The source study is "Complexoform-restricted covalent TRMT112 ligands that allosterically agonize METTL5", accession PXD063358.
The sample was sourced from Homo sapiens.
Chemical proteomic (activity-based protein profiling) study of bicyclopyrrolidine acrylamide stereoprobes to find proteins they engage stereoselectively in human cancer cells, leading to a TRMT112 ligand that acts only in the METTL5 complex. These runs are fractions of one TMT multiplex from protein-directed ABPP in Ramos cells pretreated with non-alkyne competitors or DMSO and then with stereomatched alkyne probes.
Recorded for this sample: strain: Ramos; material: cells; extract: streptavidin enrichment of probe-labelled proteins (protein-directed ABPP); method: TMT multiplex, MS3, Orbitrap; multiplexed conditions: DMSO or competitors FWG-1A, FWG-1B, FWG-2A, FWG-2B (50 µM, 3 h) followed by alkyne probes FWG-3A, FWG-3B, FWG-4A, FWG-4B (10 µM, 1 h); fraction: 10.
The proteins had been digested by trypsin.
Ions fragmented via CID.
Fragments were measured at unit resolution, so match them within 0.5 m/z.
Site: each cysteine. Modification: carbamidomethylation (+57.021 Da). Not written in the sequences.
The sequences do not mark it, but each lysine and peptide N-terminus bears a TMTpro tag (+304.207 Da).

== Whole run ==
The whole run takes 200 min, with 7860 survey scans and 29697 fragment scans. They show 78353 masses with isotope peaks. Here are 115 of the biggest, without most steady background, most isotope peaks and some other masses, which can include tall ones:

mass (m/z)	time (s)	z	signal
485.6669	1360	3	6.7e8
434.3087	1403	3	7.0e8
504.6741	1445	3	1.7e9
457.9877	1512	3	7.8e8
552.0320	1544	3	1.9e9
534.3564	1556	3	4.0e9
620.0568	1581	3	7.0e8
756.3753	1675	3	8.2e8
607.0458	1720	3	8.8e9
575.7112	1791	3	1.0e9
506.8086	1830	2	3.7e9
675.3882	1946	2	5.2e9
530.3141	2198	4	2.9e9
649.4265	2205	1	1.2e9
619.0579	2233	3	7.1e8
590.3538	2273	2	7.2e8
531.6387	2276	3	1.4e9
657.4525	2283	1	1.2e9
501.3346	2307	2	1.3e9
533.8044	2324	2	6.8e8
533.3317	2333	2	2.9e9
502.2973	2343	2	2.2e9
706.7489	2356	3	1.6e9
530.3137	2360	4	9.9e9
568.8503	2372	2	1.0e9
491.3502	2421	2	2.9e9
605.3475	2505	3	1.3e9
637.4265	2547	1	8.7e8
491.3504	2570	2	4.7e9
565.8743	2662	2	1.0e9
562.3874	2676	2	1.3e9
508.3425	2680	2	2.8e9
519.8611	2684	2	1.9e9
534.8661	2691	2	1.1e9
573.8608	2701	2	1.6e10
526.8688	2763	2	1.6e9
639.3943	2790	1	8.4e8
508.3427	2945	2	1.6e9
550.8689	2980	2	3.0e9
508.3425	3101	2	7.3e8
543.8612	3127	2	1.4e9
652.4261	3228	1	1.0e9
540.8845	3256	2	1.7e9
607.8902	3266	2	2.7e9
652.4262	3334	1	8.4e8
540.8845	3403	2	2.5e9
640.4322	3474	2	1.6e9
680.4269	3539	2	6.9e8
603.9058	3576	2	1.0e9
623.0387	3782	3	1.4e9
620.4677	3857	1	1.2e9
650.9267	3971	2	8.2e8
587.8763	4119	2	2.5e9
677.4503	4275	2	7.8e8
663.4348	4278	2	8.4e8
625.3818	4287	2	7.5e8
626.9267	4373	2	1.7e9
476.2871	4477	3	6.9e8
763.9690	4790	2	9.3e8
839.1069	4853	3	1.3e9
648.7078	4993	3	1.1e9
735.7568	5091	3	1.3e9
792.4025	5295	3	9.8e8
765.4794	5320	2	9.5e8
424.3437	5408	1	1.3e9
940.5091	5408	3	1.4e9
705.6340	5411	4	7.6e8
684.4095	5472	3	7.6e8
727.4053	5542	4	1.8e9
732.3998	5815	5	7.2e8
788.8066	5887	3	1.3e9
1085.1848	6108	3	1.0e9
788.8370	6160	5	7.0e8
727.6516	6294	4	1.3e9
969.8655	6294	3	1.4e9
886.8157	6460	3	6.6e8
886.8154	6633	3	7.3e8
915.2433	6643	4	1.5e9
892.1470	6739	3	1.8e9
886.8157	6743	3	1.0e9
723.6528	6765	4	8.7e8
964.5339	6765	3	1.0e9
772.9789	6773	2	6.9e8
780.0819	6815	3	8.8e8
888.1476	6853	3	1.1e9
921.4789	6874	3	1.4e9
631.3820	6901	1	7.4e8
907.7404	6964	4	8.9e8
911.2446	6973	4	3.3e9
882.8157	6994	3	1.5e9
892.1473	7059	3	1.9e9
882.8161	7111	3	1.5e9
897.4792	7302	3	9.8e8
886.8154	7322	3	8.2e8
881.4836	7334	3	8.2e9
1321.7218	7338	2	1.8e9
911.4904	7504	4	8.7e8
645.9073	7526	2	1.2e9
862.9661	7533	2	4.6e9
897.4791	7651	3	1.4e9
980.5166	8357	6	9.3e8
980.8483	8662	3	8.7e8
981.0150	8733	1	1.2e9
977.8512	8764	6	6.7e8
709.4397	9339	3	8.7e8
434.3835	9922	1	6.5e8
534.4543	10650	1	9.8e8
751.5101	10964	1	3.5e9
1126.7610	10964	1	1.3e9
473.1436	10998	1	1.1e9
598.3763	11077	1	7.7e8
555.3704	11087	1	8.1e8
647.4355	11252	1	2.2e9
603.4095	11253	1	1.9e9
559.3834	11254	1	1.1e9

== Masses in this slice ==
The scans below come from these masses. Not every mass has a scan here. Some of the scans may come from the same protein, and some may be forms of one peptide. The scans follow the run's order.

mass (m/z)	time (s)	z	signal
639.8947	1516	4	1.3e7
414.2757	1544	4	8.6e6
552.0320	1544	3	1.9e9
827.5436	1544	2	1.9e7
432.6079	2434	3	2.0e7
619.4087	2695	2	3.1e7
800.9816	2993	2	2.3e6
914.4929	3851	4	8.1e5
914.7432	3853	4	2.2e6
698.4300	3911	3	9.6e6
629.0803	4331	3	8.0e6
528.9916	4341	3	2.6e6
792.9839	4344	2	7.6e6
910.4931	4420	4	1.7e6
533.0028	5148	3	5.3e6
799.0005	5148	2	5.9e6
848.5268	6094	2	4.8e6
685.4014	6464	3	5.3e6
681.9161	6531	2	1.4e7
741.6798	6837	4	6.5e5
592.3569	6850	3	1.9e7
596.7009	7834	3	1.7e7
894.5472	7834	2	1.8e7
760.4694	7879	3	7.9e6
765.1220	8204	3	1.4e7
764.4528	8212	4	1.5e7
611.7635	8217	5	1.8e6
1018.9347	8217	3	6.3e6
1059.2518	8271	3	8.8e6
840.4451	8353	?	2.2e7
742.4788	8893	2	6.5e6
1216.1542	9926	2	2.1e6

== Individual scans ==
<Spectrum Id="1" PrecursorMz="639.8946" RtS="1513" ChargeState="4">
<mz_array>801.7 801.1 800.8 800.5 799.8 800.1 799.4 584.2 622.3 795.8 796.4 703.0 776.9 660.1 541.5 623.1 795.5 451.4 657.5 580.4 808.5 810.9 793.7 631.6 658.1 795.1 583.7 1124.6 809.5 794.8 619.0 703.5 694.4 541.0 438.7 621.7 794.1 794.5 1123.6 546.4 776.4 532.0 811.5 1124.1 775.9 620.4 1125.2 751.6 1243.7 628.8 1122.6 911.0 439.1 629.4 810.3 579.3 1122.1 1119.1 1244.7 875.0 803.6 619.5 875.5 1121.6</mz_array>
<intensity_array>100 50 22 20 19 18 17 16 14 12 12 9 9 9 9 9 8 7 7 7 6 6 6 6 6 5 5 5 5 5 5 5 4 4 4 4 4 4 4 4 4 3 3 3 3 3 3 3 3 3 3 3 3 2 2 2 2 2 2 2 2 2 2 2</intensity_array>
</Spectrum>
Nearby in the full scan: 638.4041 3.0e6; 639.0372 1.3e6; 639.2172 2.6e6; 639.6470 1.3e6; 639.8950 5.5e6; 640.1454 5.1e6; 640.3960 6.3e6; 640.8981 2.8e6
Interpreted peaks: [(622.3, "y8 2+"), (796.4, "a2"), (703.0, "b11 3+"), (660.1, "b10 3+"), (451.4, "y1"), (580.4, "y2"), (808.5, "y4"), (694.4, "y3"), (1243.7, "y8"), (1244.7, "y8 M+1"), (875.0, "b8 2+")]
Peptide call: KSGKPPLQNNEK, 0.99

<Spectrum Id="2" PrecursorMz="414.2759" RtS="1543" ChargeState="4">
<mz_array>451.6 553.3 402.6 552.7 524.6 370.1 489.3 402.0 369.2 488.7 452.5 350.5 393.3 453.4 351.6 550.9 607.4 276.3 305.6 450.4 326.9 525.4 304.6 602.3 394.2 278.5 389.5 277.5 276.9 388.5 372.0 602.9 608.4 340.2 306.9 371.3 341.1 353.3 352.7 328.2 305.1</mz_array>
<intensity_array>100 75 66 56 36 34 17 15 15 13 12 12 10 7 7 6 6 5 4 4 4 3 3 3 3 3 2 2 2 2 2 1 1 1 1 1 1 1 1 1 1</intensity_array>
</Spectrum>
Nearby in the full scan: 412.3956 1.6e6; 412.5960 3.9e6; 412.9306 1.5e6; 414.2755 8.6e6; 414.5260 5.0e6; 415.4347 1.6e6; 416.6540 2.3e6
Interpreted peaks: [(451.6, "y1"), (553.3, "b6 2+"), (524.6, "b5 2+"), (452.5, "y1 M+1")]
Peptide call: KPAAAGVK, 0.95

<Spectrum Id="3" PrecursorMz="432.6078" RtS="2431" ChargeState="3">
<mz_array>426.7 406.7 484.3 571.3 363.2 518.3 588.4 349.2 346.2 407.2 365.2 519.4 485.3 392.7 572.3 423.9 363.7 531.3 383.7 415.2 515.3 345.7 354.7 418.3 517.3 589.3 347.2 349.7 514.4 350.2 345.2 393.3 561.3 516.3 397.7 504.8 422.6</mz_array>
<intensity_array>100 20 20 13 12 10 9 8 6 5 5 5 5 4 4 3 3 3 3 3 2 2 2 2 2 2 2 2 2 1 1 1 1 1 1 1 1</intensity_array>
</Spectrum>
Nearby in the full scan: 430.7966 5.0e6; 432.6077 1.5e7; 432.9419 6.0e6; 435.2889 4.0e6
Interpreted peaks: [(426.7, "precursor-H2O 3+"), (406.7, "b5 2+"), (484.3, "y4"), (571.3, "y5"), (363.2, "b4 2+"), (588.4, "b3"), (485.3, "y4 M+1"), (572.3, "y5 M+1"), (531.3, "b2"), (418.3, "b1"), (589.3, "b3 M+1")]
Peptide call: LLGHSPVLR, 0.99

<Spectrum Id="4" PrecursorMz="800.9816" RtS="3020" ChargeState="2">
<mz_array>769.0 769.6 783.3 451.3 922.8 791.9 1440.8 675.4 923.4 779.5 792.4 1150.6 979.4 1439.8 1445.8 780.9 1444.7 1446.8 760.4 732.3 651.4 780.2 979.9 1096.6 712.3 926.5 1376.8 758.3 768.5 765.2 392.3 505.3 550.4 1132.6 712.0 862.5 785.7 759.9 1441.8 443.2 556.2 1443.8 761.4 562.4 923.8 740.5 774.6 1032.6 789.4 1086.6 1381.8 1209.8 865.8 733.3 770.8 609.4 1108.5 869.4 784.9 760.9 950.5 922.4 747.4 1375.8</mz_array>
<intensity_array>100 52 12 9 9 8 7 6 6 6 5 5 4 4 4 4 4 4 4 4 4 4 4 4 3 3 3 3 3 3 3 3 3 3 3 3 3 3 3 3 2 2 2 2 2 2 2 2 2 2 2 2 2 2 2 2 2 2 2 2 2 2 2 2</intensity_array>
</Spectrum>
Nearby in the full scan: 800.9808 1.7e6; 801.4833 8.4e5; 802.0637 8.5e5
Interpreted peaks: [(451.3, "y1"), (791.9, "precursor-H2O 2+"), (675.4, "b4"), (779.5, "y4"), (1150.6, "b8"), (651.4, "y3"), (1096.6, "y7"), (926.5, "y5"), (392.3, "b1"), (505.3, "b2"), (550.4, "y2"), (1132.6, "b8-H2O"), (562.4, "b3"), (1209.8, "y8"), (950.5, "b6")]
Peptide call: SLGIM[+15.9949]QTVK, 0.90

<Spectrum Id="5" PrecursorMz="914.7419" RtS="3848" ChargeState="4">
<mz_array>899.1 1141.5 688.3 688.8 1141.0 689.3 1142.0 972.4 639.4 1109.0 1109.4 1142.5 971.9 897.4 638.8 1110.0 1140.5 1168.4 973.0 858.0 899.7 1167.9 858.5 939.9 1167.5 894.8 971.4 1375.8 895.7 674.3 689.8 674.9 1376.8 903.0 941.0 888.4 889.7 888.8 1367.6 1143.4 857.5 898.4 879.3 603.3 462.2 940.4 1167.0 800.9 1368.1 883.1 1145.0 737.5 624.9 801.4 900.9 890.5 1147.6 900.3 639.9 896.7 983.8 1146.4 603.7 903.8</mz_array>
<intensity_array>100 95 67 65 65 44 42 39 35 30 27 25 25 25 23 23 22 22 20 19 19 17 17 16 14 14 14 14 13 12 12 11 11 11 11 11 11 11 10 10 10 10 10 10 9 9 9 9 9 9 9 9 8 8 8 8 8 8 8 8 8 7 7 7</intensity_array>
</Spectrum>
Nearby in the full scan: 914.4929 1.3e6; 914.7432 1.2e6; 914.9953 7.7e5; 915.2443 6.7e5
Interpreted peaks: [(688.3, "b7 2+"), (1141.0, "y21 2+"), (639.4, "b6 2+"), (971.9, "y18 2+"), (1168.4, "b17 2+"), (1375.8, "b7"), (1376.8, "b7 M+1"), (857.5, "b10 2+"), (879.3, "y25 3+"), (603.3, "b5 2+"), (462.2, "b2 2+"), (940.4, "y8-NH3"), (800.9, "b9 2+")]
Peptide call: KWPQGAVPQLPPSAPATSEM[+15.9949]TTTPERPR selected as M+1, 0.40; else something unlisted, 0.60

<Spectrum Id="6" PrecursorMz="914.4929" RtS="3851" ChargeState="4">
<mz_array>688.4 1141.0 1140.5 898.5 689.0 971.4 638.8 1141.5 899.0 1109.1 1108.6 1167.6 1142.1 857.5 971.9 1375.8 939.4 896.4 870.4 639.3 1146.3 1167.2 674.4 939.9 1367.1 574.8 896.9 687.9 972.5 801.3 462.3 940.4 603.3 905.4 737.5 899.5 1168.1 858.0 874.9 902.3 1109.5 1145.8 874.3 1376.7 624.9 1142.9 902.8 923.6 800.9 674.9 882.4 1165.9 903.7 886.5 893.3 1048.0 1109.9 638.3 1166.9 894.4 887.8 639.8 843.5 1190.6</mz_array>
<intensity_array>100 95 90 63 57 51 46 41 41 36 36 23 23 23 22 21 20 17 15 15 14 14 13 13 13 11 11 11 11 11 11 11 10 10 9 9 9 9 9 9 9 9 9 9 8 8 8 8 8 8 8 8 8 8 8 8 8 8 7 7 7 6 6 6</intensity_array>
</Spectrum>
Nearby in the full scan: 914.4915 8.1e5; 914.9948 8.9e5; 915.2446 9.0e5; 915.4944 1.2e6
Interpreted peaks: [(688.4, "b7 2+"), (1141.0, "y21 2+"), (971.4, "y18 2+"), (638.8, "b6 2+"), (1108.6, "b16-H2O 2+"), (857.5, "b10 2+"), (1375.8, "b7"), (939.4, "y8-H2O"), (1367.1, "y26 2+"), (574.8, "b4 2+"), (462.3, "b2 2+"), (603.3, "b5 2+"), (737.5, "b1"), (874.9, "y16 2+"), (1376.7, "b7 M+1"), (923.6, "b2"), (800.9, "b9 2+"), (1190.6, "y22 2+")]
Peptide call: KWPQGAVPQLPPSAPATSEM[+15.9949]TTTPERPR, 0.90

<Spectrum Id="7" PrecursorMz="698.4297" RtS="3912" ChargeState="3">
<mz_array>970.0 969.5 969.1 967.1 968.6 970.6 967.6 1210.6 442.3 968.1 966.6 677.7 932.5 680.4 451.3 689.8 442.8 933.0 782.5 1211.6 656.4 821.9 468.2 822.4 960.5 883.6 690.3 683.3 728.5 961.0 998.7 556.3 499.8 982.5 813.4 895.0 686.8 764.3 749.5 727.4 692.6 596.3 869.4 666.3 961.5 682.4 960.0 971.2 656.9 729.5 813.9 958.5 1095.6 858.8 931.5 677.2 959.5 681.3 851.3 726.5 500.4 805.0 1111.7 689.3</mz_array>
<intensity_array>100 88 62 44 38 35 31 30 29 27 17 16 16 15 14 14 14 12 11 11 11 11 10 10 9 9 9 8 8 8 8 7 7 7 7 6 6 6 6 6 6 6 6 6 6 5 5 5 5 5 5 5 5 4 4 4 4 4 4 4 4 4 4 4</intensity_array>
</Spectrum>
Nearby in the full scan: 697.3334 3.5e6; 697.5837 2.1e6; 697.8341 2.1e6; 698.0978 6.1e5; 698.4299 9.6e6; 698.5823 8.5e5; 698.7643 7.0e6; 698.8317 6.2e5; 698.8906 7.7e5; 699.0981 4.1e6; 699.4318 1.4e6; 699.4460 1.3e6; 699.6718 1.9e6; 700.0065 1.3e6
Interpreted peaks: [(1210.6, "b8"), (442.3, "y2 2+"), (451.3, "y1"), (782.5, "b4"), (1211.6, "b8 M+1"), (656.4, "y6 2+"), (821.9, "b9 2+"), (468.2, "b1"), (883.6, "y2"), (683.3, "b3"), (998.7, "y3"), (982.5, "b6"), (764.3, "b4-H2O"), (749.5, "y8 2+"), (596.3, "b2"), (869.4, "b5"), (666.3, "b3-NH3"), (1095.6, "b7"), (1111.7, "y4")]
Peptide call: YQSVSLLDKK, 0.99

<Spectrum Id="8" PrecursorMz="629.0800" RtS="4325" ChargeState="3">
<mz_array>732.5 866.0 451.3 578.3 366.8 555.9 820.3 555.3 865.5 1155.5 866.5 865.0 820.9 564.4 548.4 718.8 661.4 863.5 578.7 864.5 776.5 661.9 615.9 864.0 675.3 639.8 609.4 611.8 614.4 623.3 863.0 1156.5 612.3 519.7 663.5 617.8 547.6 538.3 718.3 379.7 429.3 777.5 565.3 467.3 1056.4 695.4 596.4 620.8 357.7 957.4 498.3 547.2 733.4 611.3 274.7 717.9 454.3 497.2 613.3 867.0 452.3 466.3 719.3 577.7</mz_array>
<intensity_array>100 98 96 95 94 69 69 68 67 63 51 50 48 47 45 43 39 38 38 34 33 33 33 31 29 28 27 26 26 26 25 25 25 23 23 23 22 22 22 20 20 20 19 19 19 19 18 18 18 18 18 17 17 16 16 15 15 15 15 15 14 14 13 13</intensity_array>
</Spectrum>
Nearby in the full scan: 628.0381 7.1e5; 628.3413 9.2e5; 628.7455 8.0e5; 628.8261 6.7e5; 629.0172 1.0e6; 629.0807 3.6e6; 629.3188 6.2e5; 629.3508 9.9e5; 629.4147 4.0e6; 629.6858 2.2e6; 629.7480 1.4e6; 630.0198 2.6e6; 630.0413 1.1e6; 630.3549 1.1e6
Interpreted peaks: [(451.3, "y1"), (555.3, "b5 2+"), (564.4, "y2"), (661.4, "b7 2+"), (776.5, "y4"), (611.8, "b6 2+"), (623.3, "precursor-H2O 3+"), (663.5, "y3"), (718.3, "b8 2+"), (565.3, "y2 M+1"), (498.3, "b4 2+"), (454.3, "b3 2+"), (452.3, "y1 M+1")]
Peptide call: KGISDLVLK, 0.99

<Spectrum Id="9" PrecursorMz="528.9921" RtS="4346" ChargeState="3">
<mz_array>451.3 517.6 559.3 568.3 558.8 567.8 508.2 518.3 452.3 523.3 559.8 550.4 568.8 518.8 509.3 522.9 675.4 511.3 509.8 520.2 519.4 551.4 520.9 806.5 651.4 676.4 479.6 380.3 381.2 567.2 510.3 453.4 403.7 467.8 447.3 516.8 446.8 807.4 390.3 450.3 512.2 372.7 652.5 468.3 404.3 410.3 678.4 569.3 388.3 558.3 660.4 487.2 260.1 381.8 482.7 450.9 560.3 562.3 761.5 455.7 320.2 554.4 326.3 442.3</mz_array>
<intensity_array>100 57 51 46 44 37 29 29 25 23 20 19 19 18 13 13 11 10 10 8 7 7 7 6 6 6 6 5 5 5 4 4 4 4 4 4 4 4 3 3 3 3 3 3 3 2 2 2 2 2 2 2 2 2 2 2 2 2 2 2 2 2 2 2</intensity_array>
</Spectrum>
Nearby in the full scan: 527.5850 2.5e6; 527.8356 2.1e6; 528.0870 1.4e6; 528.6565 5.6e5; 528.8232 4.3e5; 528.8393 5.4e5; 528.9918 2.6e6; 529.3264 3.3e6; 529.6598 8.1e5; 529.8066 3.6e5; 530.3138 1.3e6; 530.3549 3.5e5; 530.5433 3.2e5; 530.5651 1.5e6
Relative to scan 4, this peptide measures about 15.99 Da lighter. Recurring here: that scan's b3, b4, y1, y2 and y3.
Interpreted peaks: [(451.3, "y1"), (568.3, "b8 2+"), (558.8, "b8-H2O 2+"), (518.3, "b7 2+"), (452.3, "y1 M+1"), (523.3, "precursor-H2O 3+"), (550.4, "y2"), (675.4, "b4"), (509.8, "b7-H2O 2+ or b7-NH3 2+"), (551.4, "y2 M+1"), (806.5, "b5"), (651.4, "y3"), (676.4, "b4 M+1"), (403.7, "b5 2+"), (467.8, "b6 2+"), (807.4, "b5 M+1"), (390.3, "y4 2+"), (652.5, "y3 M+1"), (562.3, "b3")]
Peptide call: SLGIMQTVK, 0.99

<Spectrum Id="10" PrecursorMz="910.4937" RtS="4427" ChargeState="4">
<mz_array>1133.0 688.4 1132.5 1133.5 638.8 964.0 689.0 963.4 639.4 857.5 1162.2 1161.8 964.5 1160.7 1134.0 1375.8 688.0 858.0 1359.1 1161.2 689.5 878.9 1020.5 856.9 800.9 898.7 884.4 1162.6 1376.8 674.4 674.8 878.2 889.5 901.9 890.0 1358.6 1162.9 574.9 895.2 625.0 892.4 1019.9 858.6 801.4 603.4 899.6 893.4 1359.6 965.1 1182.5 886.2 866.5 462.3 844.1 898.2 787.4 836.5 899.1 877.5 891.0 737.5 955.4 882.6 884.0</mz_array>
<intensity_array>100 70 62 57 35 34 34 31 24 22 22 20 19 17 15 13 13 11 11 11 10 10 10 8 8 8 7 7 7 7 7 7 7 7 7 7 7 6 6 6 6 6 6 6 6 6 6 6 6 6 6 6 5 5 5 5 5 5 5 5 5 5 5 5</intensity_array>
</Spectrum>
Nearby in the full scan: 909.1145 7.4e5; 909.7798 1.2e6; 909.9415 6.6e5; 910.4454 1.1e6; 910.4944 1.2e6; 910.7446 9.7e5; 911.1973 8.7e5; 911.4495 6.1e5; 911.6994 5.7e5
Relative to scan 6, this peptide measures about 16.00 Da lighter. Recurring here: scan 6's b1, b2 2+, b4 2+, b5 2+, b6 2+, b7, b7 2+ and b9 2+. Moved by the same mass, divided by the ion's charge: that scan's y16 2+ to 866.5, y21 2+ to 1133.0, y26 2+ to 1359.1.
Interpreted peaks: [(1133.0, "y21 2+"), (688.4, "b7 2+"), (638.8, "b6 2+"), (964.0, "y18 2+"), (857.5, "b10 2+ or y16-H2O 2+"), (1375.8, "b7"), (1359.1, "y26 2+"), (1020.5, "b3"), (800.9, "b9 2+"), (1376.8, "b7 M+1"), (574.9, "b4 2+"), (1019.9, "y19 2+"), (603.4, "b5 2+"), (866.5, "y16 2+"), (462.3, "b2 2+"), (787.4, "y14 2+"), (737.5, "b1")]
Peptide call: KWPQGAVPQLPPSAPATSEMTTTPERPR, 0.90

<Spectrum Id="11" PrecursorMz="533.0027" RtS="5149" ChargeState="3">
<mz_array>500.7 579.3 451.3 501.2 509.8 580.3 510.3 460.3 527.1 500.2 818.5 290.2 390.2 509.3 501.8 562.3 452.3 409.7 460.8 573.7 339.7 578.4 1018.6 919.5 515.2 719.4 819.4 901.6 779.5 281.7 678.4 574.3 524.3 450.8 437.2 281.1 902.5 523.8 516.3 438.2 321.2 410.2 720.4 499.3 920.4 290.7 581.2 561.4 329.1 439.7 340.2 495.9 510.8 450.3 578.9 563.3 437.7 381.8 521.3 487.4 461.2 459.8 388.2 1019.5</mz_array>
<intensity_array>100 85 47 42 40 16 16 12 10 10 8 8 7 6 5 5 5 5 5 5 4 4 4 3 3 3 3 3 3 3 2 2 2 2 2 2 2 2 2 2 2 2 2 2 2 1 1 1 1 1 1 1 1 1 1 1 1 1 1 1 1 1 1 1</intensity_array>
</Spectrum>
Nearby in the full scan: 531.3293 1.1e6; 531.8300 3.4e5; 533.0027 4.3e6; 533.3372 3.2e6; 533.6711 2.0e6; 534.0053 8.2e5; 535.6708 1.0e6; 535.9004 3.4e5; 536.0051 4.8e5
Interpreted peaks: [(500.7, "b7-H2O 2+"), (579.3, "y2"), (451.3, "y1"), (509.8, "b7 2+"), (580.3, "y2 M+1"), (460.3, "b6 2+"), (527.1, "precursor-H2O 3+"), (818.5, "b5"), (290.2, "y2 2+"), (390.2, "y4 2+"), (509.3, "b2"), (562.3, "y2-NH3"), (452.3, "y1 M+1"), (409.7, "b5 2+"), (573.7, "b8 2+"), (339.7, "y3 2+"), (578.4, "a3"), (1018.6, "b7"), (919.5, "b6"), (719.4, "b4"), (819.4, "b5 M+1"), (901.6, "b6-H2O"), (779.5, "y4"), (678.4, "y3"), (720.4, "b4 M+1"), (920.4, "b6 M+1"), (563.3, "y2-NH3 M+1"), (1019.5, "b7 M+1")]
Peptide call: GFPLVTVQK, 0.99

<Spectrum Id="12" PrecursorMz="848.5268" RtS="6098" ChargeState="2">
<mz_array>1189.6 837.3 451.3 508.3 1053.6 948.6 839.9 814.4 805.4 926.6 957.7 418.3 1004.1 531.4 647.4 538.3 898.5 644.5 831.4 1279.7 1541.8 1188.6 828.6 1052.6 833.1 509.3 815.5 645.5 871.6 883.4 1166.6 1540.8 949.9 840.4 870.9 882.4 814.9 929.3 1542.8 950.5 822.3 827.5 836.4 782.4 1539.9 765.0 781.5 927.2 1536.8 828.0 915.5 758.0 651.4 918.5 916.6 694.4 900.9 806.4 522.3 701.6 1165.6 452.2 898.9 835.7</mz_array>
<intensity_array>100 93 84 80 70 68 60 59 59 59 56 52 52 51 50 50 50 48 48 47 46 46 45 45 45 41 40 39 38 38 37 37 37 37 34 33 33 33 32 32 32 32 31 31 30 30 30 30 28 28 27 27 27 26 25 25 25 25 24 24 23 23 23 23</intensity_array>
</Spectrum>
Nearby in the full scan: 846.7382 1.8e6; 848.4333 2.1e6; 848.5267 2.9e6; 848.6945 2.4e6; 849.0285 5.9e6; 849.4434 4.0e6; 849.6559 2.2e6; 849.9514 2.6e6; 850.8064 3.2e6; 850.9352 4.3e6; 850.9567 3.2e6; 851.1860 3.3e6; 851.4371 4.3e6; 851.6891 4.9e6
Interpreted peaks: [(451.3, "y1"), (508.3, "y2"), (418.3, "b1"), (531.4, "b2"), (644.5, "b3"), (1188.6, "b9"), (1052.6, "y8"), (882.4, "y6"), (781.5, "y5"), (915.5, "b6"), (694.4, "y4"), (701.6, "b4"), (1165.6, "y9"), (452.2, "y1 M+1")]
Peptide call: LLLGLTSADGK, 0.99

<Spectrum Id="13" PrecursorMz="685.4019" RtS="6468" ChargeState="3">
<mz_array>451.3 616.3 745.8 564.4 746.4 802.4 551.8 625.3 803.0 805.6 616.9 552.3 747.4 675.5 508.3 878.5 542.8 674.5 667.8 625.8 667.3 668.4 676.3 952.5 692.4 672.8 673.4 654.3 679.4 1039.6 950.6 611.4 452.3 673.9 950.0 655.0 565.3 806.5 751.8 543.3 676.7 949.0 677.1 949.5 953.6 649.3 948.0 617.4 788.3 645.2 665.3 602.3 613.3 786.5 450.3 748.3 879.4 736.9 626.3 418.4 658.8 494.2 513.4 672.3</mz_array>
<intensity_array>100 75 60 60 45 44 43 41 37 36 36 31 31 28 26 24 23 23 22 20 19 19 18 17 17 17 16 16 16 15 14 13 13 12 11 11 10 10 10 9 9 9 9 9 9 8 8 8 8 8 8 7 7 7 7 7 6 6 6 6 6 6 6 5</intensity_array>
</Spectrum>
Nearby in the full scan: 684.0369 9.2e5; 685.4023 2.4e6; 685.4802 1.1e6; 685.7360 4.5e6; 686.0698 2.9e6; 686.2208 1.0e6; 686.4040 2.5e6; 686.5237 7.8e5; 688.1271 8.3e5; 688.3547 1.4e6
Interpreted peaks: [(451.3, "y1"), (616.3, "b8-H2O 2+"), (745.8, "b10 2+"), (564.4, "y2"), (802.4, "b11 2+"), (551.8, "b7 2+"), (625.3, "b8 2+"), (805.6, "y4"), (508.3, "b6 2+"), (878.5, "b5"), (542.8, "b7-H2O 2+"), (674.5, "y3-H2O"), (952.5, "y5"), (692.4, "y3"), (672.8, "b9-H2O 2+"), (654.3, "y8 2+"), (679.4, "precursor-H2O 3+"), (1039.6, "y6"), (452.3, "y1 M+1"), (565.3, "y2 M+1"), (806.5, "y4 M+1"), (953.6, "y5 M+1"), (879.4, "b5 M+1"), (736.9, "b10-H2O 2+"), (418.4, "b1"), (513.4, "b2-H2O")]
Peptide call: LISEMHSFIQIK, 0.99

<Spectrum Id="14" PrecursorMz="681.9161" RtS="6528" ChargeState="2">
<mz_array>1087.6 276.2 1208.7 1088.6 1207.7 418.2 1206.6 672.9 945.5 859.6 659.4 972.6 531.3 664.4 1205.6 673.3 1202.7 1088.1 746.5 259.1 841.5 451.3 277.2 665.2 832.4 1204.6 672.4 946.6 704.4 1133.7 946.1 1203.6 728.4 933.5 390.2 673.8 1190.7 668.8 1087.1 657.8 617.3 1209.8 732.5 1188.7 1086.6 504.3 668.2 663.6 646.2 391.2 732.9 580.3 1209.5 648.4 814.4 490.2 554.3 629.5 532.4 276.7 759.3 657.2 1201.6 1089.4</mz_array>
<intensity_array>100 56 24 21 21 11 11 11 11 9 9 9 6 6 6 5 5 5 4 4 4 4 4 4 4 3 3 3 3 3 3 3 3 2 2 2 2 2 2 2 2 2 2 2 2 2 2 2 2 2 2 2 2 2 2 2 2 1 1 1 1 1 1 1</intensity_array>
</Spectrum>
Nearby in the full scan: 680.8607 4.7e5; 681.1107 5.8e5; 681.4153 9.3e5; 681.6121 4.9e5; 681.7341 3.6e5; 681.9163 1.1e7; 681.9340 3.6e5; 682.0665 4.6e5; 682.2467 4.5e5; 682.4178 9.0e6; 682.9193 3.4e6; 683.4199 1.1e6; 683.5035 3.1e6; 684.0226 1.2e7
Interpreted peaks: [(1087.6, "b7"), (276.2, "y2"), (418.2, "b1"), (672.9, "precursor-H2O 2+"), (945.5, "y8"), (859.6, "b5"), (659.4, "b3"), (972.6, "b6"), (531.3, "b2"), (746.5, "b4"), (259.1, "y2-NH3"), (841.5, "b5-H2O"), (832.4, "y7"), (704.4, "y6"), (728.4, "b4-H2O"), (390.2, "a1"), (617.3, "y5"), (1188.7, "b8"), (532.4, "b2 M+1")]
Peptide call: LLQSLLDTR, 0.99

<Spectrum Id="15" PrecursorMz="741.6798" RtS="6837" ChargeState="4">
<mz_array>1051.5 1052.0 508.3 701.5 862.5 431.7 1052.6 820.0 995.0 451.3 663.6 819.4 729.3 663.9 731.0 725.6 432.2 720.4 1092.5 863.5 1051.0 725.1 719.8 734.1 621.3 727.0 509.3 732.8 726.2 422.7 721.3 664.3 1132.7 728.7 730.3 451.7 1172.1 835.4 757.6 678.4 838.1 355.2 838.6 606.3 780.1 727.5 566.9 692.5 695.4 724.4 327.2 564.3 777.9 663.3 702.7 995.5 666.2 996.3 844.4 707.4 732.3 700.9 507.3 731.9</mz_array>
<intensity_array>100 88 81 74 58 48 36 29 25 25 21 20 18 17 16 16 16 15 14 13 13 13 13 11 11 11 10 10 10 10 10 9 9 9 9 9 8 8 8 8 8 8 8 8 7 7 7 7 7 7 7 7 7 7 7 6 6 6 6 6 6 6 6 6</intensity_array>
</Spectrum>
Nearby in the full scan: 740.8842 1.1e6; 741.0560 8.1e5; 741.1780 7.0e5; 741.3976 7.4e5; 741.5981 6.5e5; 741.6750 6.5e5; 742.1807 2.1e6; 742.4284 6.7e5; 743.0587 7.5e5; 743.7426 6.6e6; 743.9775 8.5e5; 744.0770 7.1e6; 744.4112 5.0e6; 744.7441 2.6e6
Interpreted peaks: [(1051.5, "b13 2+"), (508.3, "y2"), (862.5, "y6"), (431.7, "y6 2+"), (995.0, "b12 2+"), (451.3, "y1"), (863.5, "y6 M+1"), (621.3, "y3"), (509.3, "y2 M+1"), (1172.1, "b16 2+"), (835.4, "b9 2+"), (678.4, "y4"), (777.9, "b8 2+"), (844.4, "y6-H2O")]
Peptide call: LYLNSNKLDFDGLPSGIGK, 0.99

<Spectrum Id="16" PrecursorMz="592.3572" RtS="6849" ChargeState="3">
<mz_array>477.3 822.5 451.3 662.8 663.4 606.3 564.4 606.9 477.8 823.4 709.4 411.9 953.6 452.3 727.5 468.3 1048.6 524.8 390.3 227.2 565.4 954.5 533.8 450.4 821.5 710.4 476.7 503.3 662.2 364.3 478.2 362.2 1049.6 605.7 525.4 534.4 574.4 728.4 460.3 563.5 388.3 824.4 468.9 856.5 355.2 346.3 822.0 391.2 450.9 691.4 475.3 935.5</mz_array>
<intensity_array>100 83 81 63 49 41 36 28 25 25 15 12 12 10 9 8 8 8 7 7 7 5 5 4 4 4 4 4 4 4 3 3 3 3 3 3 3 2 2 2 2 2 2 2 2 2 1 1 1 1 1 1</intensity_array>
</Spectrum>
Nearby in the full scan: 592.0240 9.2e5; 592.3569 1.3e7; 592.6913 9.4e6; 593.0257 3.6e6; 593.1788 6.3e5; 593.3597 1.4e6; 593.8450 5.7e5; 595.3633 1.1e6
Interpreted peaks: [(477.3, "y5 2+"), (822.5, "b5"), (451.3, "y1"), (662.8, "b9 2+ or y9 2+"), (606.3, "b8 2+"), (564.4, "y2"), (823.4, "b5 M+1"), (709.4, "b4"), (411.9, "b5 2+"), (953.6, "y5"), (727.5, "y3"), (468.3, "y5-H2O 2+"), (1048.6, "b7"), (565.4, "y2 M+1"), (954.5, "y5 M+1"), (533.8, "y6 2+"), (710.4, "b4 M+1"), (364.3, "y3 2+"), (1049.6, "b7 M+1"), (574.4, "y7-H2O 2+"), (728.4, "y3 M+1"), (460.3, "b6 2+"), (856.5, "y4")]
Peptide call: FASVLPEYLK, 0.99

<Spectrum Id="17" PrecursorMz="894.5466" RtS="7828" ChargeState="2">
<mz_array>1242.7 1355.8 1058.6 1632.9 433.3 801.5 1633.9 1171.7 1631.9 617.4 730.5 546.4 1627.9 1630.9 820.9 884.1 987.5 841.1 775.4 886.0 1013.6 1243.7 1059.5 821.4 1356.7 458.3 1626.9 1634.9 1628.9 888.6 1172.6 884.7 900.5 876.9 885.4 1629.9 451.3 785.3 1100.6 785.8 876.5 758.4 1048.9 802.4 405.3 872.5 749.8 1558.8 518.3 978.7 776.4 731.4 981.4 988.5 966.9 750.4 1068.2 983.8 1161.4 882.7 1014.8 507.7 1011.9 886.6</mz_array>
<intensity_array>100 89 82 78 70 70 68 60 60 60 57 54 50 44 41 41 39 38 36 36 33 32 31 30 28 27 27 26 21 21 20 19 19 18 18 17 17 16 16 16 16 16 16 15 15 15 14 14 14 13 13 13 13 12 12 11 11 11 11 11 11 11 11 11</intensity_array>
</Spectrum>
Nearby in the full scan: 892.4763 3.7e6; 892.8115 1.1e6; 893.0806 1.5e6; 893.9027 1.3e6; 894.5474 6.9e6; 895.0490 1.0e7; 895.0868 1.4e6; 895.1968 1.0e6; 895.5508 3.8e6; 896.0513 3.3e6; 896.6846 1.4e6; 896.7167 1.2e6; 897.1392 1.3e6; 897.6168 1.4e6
Interpreted peaks: [(1242.7, "y12"), (1355.8, "y13"), (1058.6, "y10"), (433.3, "b1"), (801.5, "b5"), (1171.7, "y11"), (617.4, "b3"), (730.5, "b4"), (546.4, "b2"), (987.5, "y9"), (775.4, "y7"), (886.0, "precursor-H2O 2+"), (1013.6, "b7"), (1243.7, "y12 M+1"), (1059.5, "y10 M+1"), (1356.7, "y13 M+1"), (458.3, "y4"), (888.6, "y8"), (1172.6, "y11 M+1"), (900.5, "b6"), (1100.6, "b8"), (758.4, "y7-NH3"), (802.4, "b5 M+1"), (405.3, "a1"), (872.5, "a6"), (518.3, "a2"), (776.4, "y7 M+1"), (731.4, "b4 M+1"), (988.5, "y9 M+1"), (882.7, "b6-H2O")]
Peptide call: QIALAVLSTELAVR, 0.99

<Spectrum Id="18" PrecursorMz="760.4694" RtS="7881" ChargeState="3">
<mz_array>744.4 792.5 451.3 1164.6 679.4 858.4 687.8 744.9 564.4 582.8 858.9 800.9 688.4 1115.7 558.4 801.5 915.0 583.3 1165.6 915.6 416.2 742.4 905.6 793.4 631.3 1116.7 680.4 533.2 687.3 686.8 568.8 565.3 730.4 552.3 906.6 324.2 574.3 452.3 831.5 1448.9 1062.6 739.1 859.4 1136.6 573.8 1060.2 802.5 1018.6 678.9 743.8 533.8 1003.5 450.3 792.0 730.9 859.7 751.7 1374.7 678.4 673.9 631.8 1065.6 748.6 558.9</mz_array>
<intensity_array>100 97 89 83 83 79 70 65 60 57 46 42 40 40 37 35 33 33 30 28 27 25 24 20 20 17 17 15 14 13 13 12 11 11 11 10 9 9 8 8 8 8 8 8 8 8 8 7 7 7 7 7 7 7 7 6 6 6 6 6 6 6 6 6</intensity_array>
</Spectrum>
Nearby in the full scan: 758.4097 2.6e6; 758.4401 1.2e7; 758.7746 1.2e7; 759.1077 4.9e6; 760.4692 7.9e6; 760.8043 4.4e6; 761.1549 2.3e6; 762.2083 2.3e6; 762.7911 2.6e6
Interpreted peaks: [(744.4, "b11 2+"), (792.5, "y4"), (451.3, "y1"), (1164.6, "b8"), (679.4, "y3"), (858.4, "b13 2+"), (687.8, "b10 2+"), (564.4, "y2"), (582.8, "b8 2+"), (800.9, "b12 2+"), (1115.7, "y7"), (558.4, "y7 2+"), (915.0, "b14 2+"), (1165.6, "b8 M+1"), (416.2, "b5 2+"), (905.6, "y5"), (793.4, "y4 M+1"), (631.3, "b9 2+"), (1116.7, "y7 M+1"), (680.4, "y3 M+1"), (533.2, "b7 2+"), (565.3, "y2 M+1"), (906.6, "y5 M+1"), (452.3, "y1 M+1"), (831.5, "b5"), (1448.9, "y10"), (573.8, "b8-H2O 2+"), (1018.6, "y6"), (678.9, "b10-H2O 2+"), (792.0, "b12-H2O 2+"), (1374.7, "b10"), (1065.6, "b7")]
Peptide call: RLAADFSVPLIIDIK, 0.99

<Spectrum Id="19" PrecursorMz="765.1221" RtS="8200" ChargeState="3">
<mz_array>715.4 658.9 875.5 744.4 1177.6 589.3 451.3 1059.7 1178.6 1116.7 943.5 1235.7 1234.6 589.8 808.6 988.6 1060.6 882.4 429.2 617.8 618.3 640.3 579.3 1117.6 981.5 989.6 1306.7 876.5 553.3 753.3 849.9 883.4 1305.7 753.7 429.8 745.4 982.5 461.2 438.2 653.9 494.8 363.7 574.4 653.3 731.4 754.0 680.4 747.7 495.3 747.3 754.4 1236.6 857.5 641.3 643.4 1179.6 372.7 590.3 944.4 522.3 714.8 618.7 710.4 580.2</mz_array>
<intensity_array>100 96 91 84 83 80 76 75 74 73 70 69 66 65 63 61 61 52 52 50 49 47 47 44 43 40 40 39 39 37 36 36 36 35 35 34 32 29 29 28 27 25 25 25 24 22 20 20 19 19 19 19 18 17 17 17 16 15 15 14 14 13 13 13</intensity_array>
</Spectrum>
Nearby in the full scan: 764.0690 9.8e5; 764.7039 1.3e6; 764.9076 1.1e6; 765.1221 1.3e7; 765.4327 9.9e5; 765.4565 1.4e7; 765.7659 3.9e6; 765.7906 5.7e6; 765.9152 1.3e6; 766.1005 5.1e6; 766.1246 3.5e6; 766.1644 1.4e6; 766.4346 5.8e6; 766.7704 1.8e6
Interpreted peaks: [(875.5, "b6"), (744.4, "b5-H2O"), (1177.6, "y10"), (589.3, "y10 2+"), (1059.7, "b8"), (1178.6, "y10 M+1"), (1116.7, "b9"), (1234.6, "y11"), (988.6, "b7"), (1060.6, "b8 M+1"), (882.4, "y7"), (617.8, "y11 2+"), (640.3, "y5"), (1117.6, "b9 M+1"), (981.5, "y8"), (989.6, "b7 M+1"), (876.5, "b6 M+1"), (553.3, "y4"), (753.3, "y6"), (883.4, "y7 M+1"), (1305.7, "y12"), (745.4, "b5-H2O M+1"), (982.5, "y8 M+1"), (461.2, "b2"), (438.2, "b6 2+"), (494.8, "b7 2+"), (574.4, "b3"), (653.3, "y12 2+"), (857.5, "b6-H2O"), (641.3, "y5 M+1"), (643.4, "b4-H2O"), (710.4, "y13 2+")]
Peptide call: GVLSTLIAGPVVEISHQLR, 0.99

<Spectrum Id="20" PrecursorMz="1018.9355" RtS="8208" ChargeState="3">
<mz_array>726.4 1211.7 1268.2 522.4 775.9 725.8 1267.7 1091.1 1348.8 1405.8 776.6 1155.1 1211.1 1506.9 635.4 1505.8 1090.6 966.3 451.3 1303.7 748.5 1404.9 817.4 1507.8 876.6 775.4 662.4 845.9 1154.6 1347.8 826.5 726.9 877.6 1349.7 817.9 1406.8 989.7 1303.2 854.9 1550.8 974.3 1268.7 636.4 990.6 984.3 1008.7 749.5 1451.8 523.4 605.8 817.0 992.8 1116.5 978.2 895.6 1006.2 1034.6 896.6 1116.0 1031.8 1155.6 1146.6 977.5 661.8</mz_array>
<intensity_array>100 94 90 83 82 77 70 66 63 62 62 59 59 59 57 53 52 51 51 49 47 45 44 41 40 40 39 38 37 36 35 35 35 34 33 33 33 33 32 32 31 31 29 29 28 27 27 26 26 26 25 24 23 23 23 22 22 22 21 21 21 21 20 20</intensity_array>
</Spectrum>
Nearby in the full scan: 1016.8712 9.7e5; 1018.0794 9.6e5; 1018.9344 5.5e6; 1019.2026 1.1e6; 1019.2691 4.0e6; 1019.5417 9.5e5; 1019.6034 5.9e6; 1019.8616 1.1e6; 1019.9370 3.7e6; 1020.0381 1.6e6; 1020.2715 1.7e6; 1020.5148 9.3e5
Interpreted peaks: [(726.4, "b11 2+"), (522.4, "y2"), (775.9, "b12 2+"), (1267.7, "b21 2+"), (1211.1, "b20 2+"), (1506.9, "y11 M+1"), (635.4, "y3"), (1505.8, "y11"), (451.3, "y1"), (748.5, "y4"), (1404.9, "y10"), (876.6, "y5"), (1154.6, "b19 2+"), (1347.8, "y9"), (826.5, "b13 2+"), (989.7, "y6"), (1303.2, "b22 2+"), (854.9, "b14 2+"), (636.4, "y3 M+1"), (749.5, "y4 M+1"), (523.4, "y2 M+1"), (605.8, "b9 2+"), (817.0, "b13-H2O 2+"), (895.6, "b6"), (661.8, "b10 2+")]
Peptide call: AIVHAVGQELQVTGPFNLQLIAK, 0.99

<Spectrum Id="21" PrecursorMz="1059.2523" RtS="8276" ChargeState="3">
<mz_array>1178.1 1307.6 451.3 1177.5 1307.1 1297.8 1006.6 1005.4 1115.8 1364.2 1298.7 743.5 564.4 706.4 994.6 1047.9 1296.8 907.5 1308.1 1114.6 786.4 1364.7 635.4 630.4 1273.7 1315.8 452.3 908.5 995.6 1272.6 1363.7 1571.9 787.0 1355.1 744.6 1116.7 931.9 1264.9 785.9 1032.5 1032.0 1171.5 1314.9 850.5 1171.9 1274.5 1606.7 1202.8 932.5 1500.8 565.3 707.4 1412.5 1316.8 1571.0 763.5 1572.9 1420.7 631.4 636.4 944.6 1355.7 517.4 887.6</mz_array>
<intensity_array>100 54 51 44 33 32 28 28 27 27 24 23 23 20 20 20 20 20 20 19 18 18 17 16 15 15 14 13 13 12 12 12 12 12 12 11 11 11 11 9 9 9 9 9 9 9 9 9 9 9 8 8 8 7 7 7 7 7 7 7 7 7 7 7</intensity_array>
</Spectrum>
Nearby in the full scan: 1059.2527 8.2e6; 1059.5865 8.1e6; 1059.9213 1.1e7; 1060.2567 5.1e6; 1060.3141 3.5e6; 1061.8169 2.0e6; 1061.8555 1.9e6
Interpreted peaks: [(451.3, "y1"), (1307.1, "b24 2+"), (1297.8, "b24-H2O 2+"), (743.5, "b4"), (564.4, "y2"), (994.6, "y7"), (1296.8, "b11-H2O"), (907.5, "y6"), (1114.6, "b9"), (786.4, "b14 2+"), (635.4, "y3"), (630.4, "b3"), (1273.7, "y23 2+"), (452.3, "y1 M+1"), (908.5, "y6 M+1"), (995.6, "y7 M+1"), (1272.6, "y9"), (744.6, "b4 M+1"), (931.9, "y15 2+"), (1032.0, "y17 2+"), (1314.9, "b11"), (850.5, "y5"), (565.3, "y2 M+1"), (1571.0, "b14"), (763.5, "y4"), (631.4, "b3 M+1"), (636.4, "y3 M+1"), (944.6, "b7"), (517.4, "b2"), (887.6, "b6")]
Peptide call: VLILGSGGLSIGQAGEFDYSGSQAIK, 0.99

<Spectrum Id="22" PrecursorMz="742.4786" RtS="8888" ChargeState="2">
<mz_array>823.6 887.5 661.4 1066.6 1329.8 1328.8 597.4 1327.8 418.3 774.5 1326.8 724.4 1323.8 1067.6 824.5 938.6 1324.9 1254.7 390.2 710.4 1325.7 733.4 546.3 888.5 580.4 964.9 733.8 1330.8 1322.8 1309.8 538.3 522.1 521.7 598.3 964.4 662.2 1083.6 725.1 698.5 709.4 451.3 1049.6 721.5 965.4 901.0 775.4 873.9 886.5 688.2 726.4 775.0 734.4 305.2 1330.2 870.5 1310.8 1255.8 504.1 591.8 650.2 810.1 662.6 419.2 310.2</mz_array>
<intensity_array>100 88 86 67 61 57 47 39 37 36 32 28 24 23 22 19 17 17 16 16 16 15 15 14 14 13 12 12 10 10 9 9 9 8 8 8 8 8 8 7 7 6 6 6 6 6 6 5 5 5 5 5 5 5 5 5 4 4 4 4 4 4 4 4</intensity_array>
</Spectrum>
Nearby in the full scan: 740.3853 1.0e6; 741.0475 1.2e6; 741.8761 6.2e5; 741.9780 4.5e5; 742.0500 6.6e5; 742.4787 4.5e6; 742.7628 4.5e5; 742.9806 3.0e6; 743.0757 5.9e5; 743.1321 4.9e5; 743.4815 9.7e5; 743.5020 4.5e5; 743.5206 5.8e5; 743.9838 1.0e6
Interpreted peaks: [(823.6, "y7"), (887.5, "b5"), (661.4, "b3"), (1066.6, "y9"), (597.4, "y5"), (418.3, "b1"), (774.5, "b4"), (1067.6, "y9 M+1"), (824.5, "y7 M+1"), (938.6, "y8"), (390.2, "a1"), (710.4, "y6"), (733.4, "precursor-H2O 2+"), (546.3, "b2"), (888.5, "b5 M+1"), (580.4, "y5-NH3"), (1309.8, "b9"), (598.3, "y5 M+1"), (662.2, "b3 M+1"), (1083.6, "b7"), (1049.6, "y9-NH3"), (870.5, "b5-NH3"), (1310.8, "b9 M+1"), (419.2, "b1 M+1")]
Peptide call: IQDLIPVLLR, 0.99

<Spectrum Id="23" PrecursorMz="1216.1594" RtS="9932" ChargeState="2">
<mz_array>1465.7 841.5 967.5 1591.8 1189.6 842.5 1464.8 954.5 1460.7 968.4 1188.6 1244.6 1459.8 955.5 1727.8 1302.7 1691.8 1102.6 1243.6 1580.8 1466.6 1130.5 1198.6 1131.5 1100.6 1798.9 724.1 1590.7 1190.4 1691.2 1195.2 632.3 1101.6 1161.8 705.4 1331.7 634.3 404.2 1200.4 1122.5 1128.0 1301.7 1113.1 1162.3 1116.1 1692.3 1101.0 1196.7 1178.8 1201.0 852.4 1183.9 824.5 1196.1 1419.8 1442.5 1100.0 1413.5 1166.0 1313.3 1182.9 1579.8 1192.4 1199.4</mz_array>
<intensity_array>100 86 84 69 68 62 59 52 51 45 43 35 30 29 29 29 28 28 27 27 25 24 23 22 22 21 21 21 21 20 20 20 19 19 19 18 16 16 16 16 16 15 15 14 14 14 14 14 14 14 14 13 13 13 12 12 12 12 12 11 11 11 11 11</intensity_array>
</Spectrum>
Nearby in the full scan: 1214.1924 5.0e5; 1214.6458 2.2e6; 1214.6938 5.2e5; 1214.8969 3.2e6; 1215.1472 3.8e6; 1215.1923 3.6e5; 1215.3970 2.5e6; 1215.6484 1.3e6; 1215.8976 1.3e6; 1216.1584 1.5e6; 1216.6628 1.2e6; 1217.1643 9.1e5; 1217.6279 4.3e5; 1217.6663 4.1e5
Interpreted peaks: [(841.5, "y7"), (967.5, "b6"), (1464.8, "y12"), (954.5, "y8"), (968.4, "b6 M+1"), (1188.6, "y10"), (1459.8, "b10-H2O"), (955.5, "y8 M+1"), (1243.6, "b8"), (1130.5, "b7"), (1590.7, "b11"), (1101.6, "y9"), (705.4, "b4"), (634.3, "b3"), (404.2, "b1"), (1301.7, "y11"), (852.4, "b5"), (824.5, "a5 or y7-NH3"), (1579.8, "y13")]
Peptide call: VTEAFDYLSFLPLQTVQR, 0.99

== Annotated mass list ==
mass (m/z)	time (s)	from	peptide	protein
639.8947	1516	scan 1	KSGKPPLQNNEK	ABCD3
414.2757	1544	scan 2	KPAAAGVK	H1-5
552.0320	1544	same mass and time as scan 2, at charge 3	KPAAAGVK	H1-5
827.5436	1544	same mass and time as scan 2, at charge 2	KPAAAGVK	H1-5
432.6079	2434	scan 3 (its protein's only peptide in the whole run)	LLGHSPVLR	CDC25B (rests on one peptide)
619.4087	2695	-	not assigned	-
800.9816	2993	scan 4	SLGIM[+15.9949]QTVK	NCAPG2
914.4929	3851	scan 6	KWPQGAVPQLPPSAPATSEM[+15.9949]TTTPERPR	CAD
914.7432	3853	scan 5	KWPQGAVPQLPPSAPATSEM[+15.9949]TTTPERPR selected as M+1 (only a guess)	CAD, if the peptide is right
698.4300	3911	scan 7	YQSVSLLDKK	LNPEP
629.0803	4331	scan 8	KGISDLVLK	ABCD3
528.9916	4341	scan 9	SLGIMQTVK	NCAPG2
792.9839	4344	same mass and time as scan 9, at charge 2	SLGIMQTVK	NCAPG2
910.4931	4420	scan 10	KWPQGAVPQLPPSAPATSEMTTTPERPR	CAD
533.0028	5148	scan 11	GFPLVTVQK	LNPEP
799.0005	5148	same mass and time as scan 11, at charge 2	GFPLVTVQK	LNPEP
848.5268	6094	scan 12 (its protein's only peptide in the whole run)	LLLGLTSADGK	DENND4A (rests on one peptide)
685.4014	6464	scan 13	LISEMHSFIQIK	IFI16
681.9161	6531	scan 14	LLQSLLDTR	FLII
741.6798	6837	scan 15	LYLNSNKLDFDGLPSGIGK	FLII
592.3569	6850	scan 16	FASVLPEYLK	NCAPG2
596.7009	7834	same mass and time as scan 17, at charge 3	QIALAVLSTELAVR	CAD
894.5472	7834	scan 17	QIALAVLSTELAVR	CAD
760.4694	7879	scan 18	RLAADFSVPLIIDIK	CAD
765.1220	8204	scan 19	GVLSTLIAGPVVEISHQLR	NCAPG2
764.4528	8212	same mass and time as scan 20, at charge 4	AIVHAVGQELQVTGPFNLQLIAK	CAD
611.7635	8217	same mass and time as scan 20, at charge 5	AIVHAVGQELQVTGPFNLQLIAK	CAD
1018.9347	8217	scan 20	AIVHAVGQELQVTGPFNLQLIAK	CAD
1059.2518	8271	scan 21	VLILGSGGLSIGQAGEFDYSGSQAIK	CAD
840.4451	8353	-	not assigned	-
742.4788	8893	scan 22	IQDLIPVLLR	COQ8B
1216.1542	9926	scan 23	VTEAFDYLSFLPLQTVQR	FANCI

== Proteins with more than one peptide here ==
- Scans 1 and 8: 2 peptides of ATP-binding cassette sub-family D member 3 (ABCD3, P28288). These scans cover residues 39-50 and 535-543 of its 659 residues.
- Scans 4, 9, 16 and 19: 3 peptides of Condensin-2 complex subunit G2 (NCAPG2, Q86XI2). These scans cover residues 651-660, 909-917 and 1006-1024 of its 1143 residues.
- Scans 6, 10, 17, 18, 20 and 21: 5 peptides of Multifunctional protein CAD (CAD, P27708). These scans cover residues 396-421, 875-888, 1184-1206, 1417-1431 and 1811-1838 of its 2225 residues. Scan 5 may belong here too.
- Scans 7 and 11: 2 peptides of Leucyl-cystinyl aminopeptidase (LNPEP, Q9UIQ6). These scans cover residues 615-623 and 668-677 of its 1025 residues.
- Scans 14 and 15: 2 peptides of Protein flightless-1 homolog (FLII, Q13045). These scans cover residues 297-315 and 765-773 of its 1269 residues.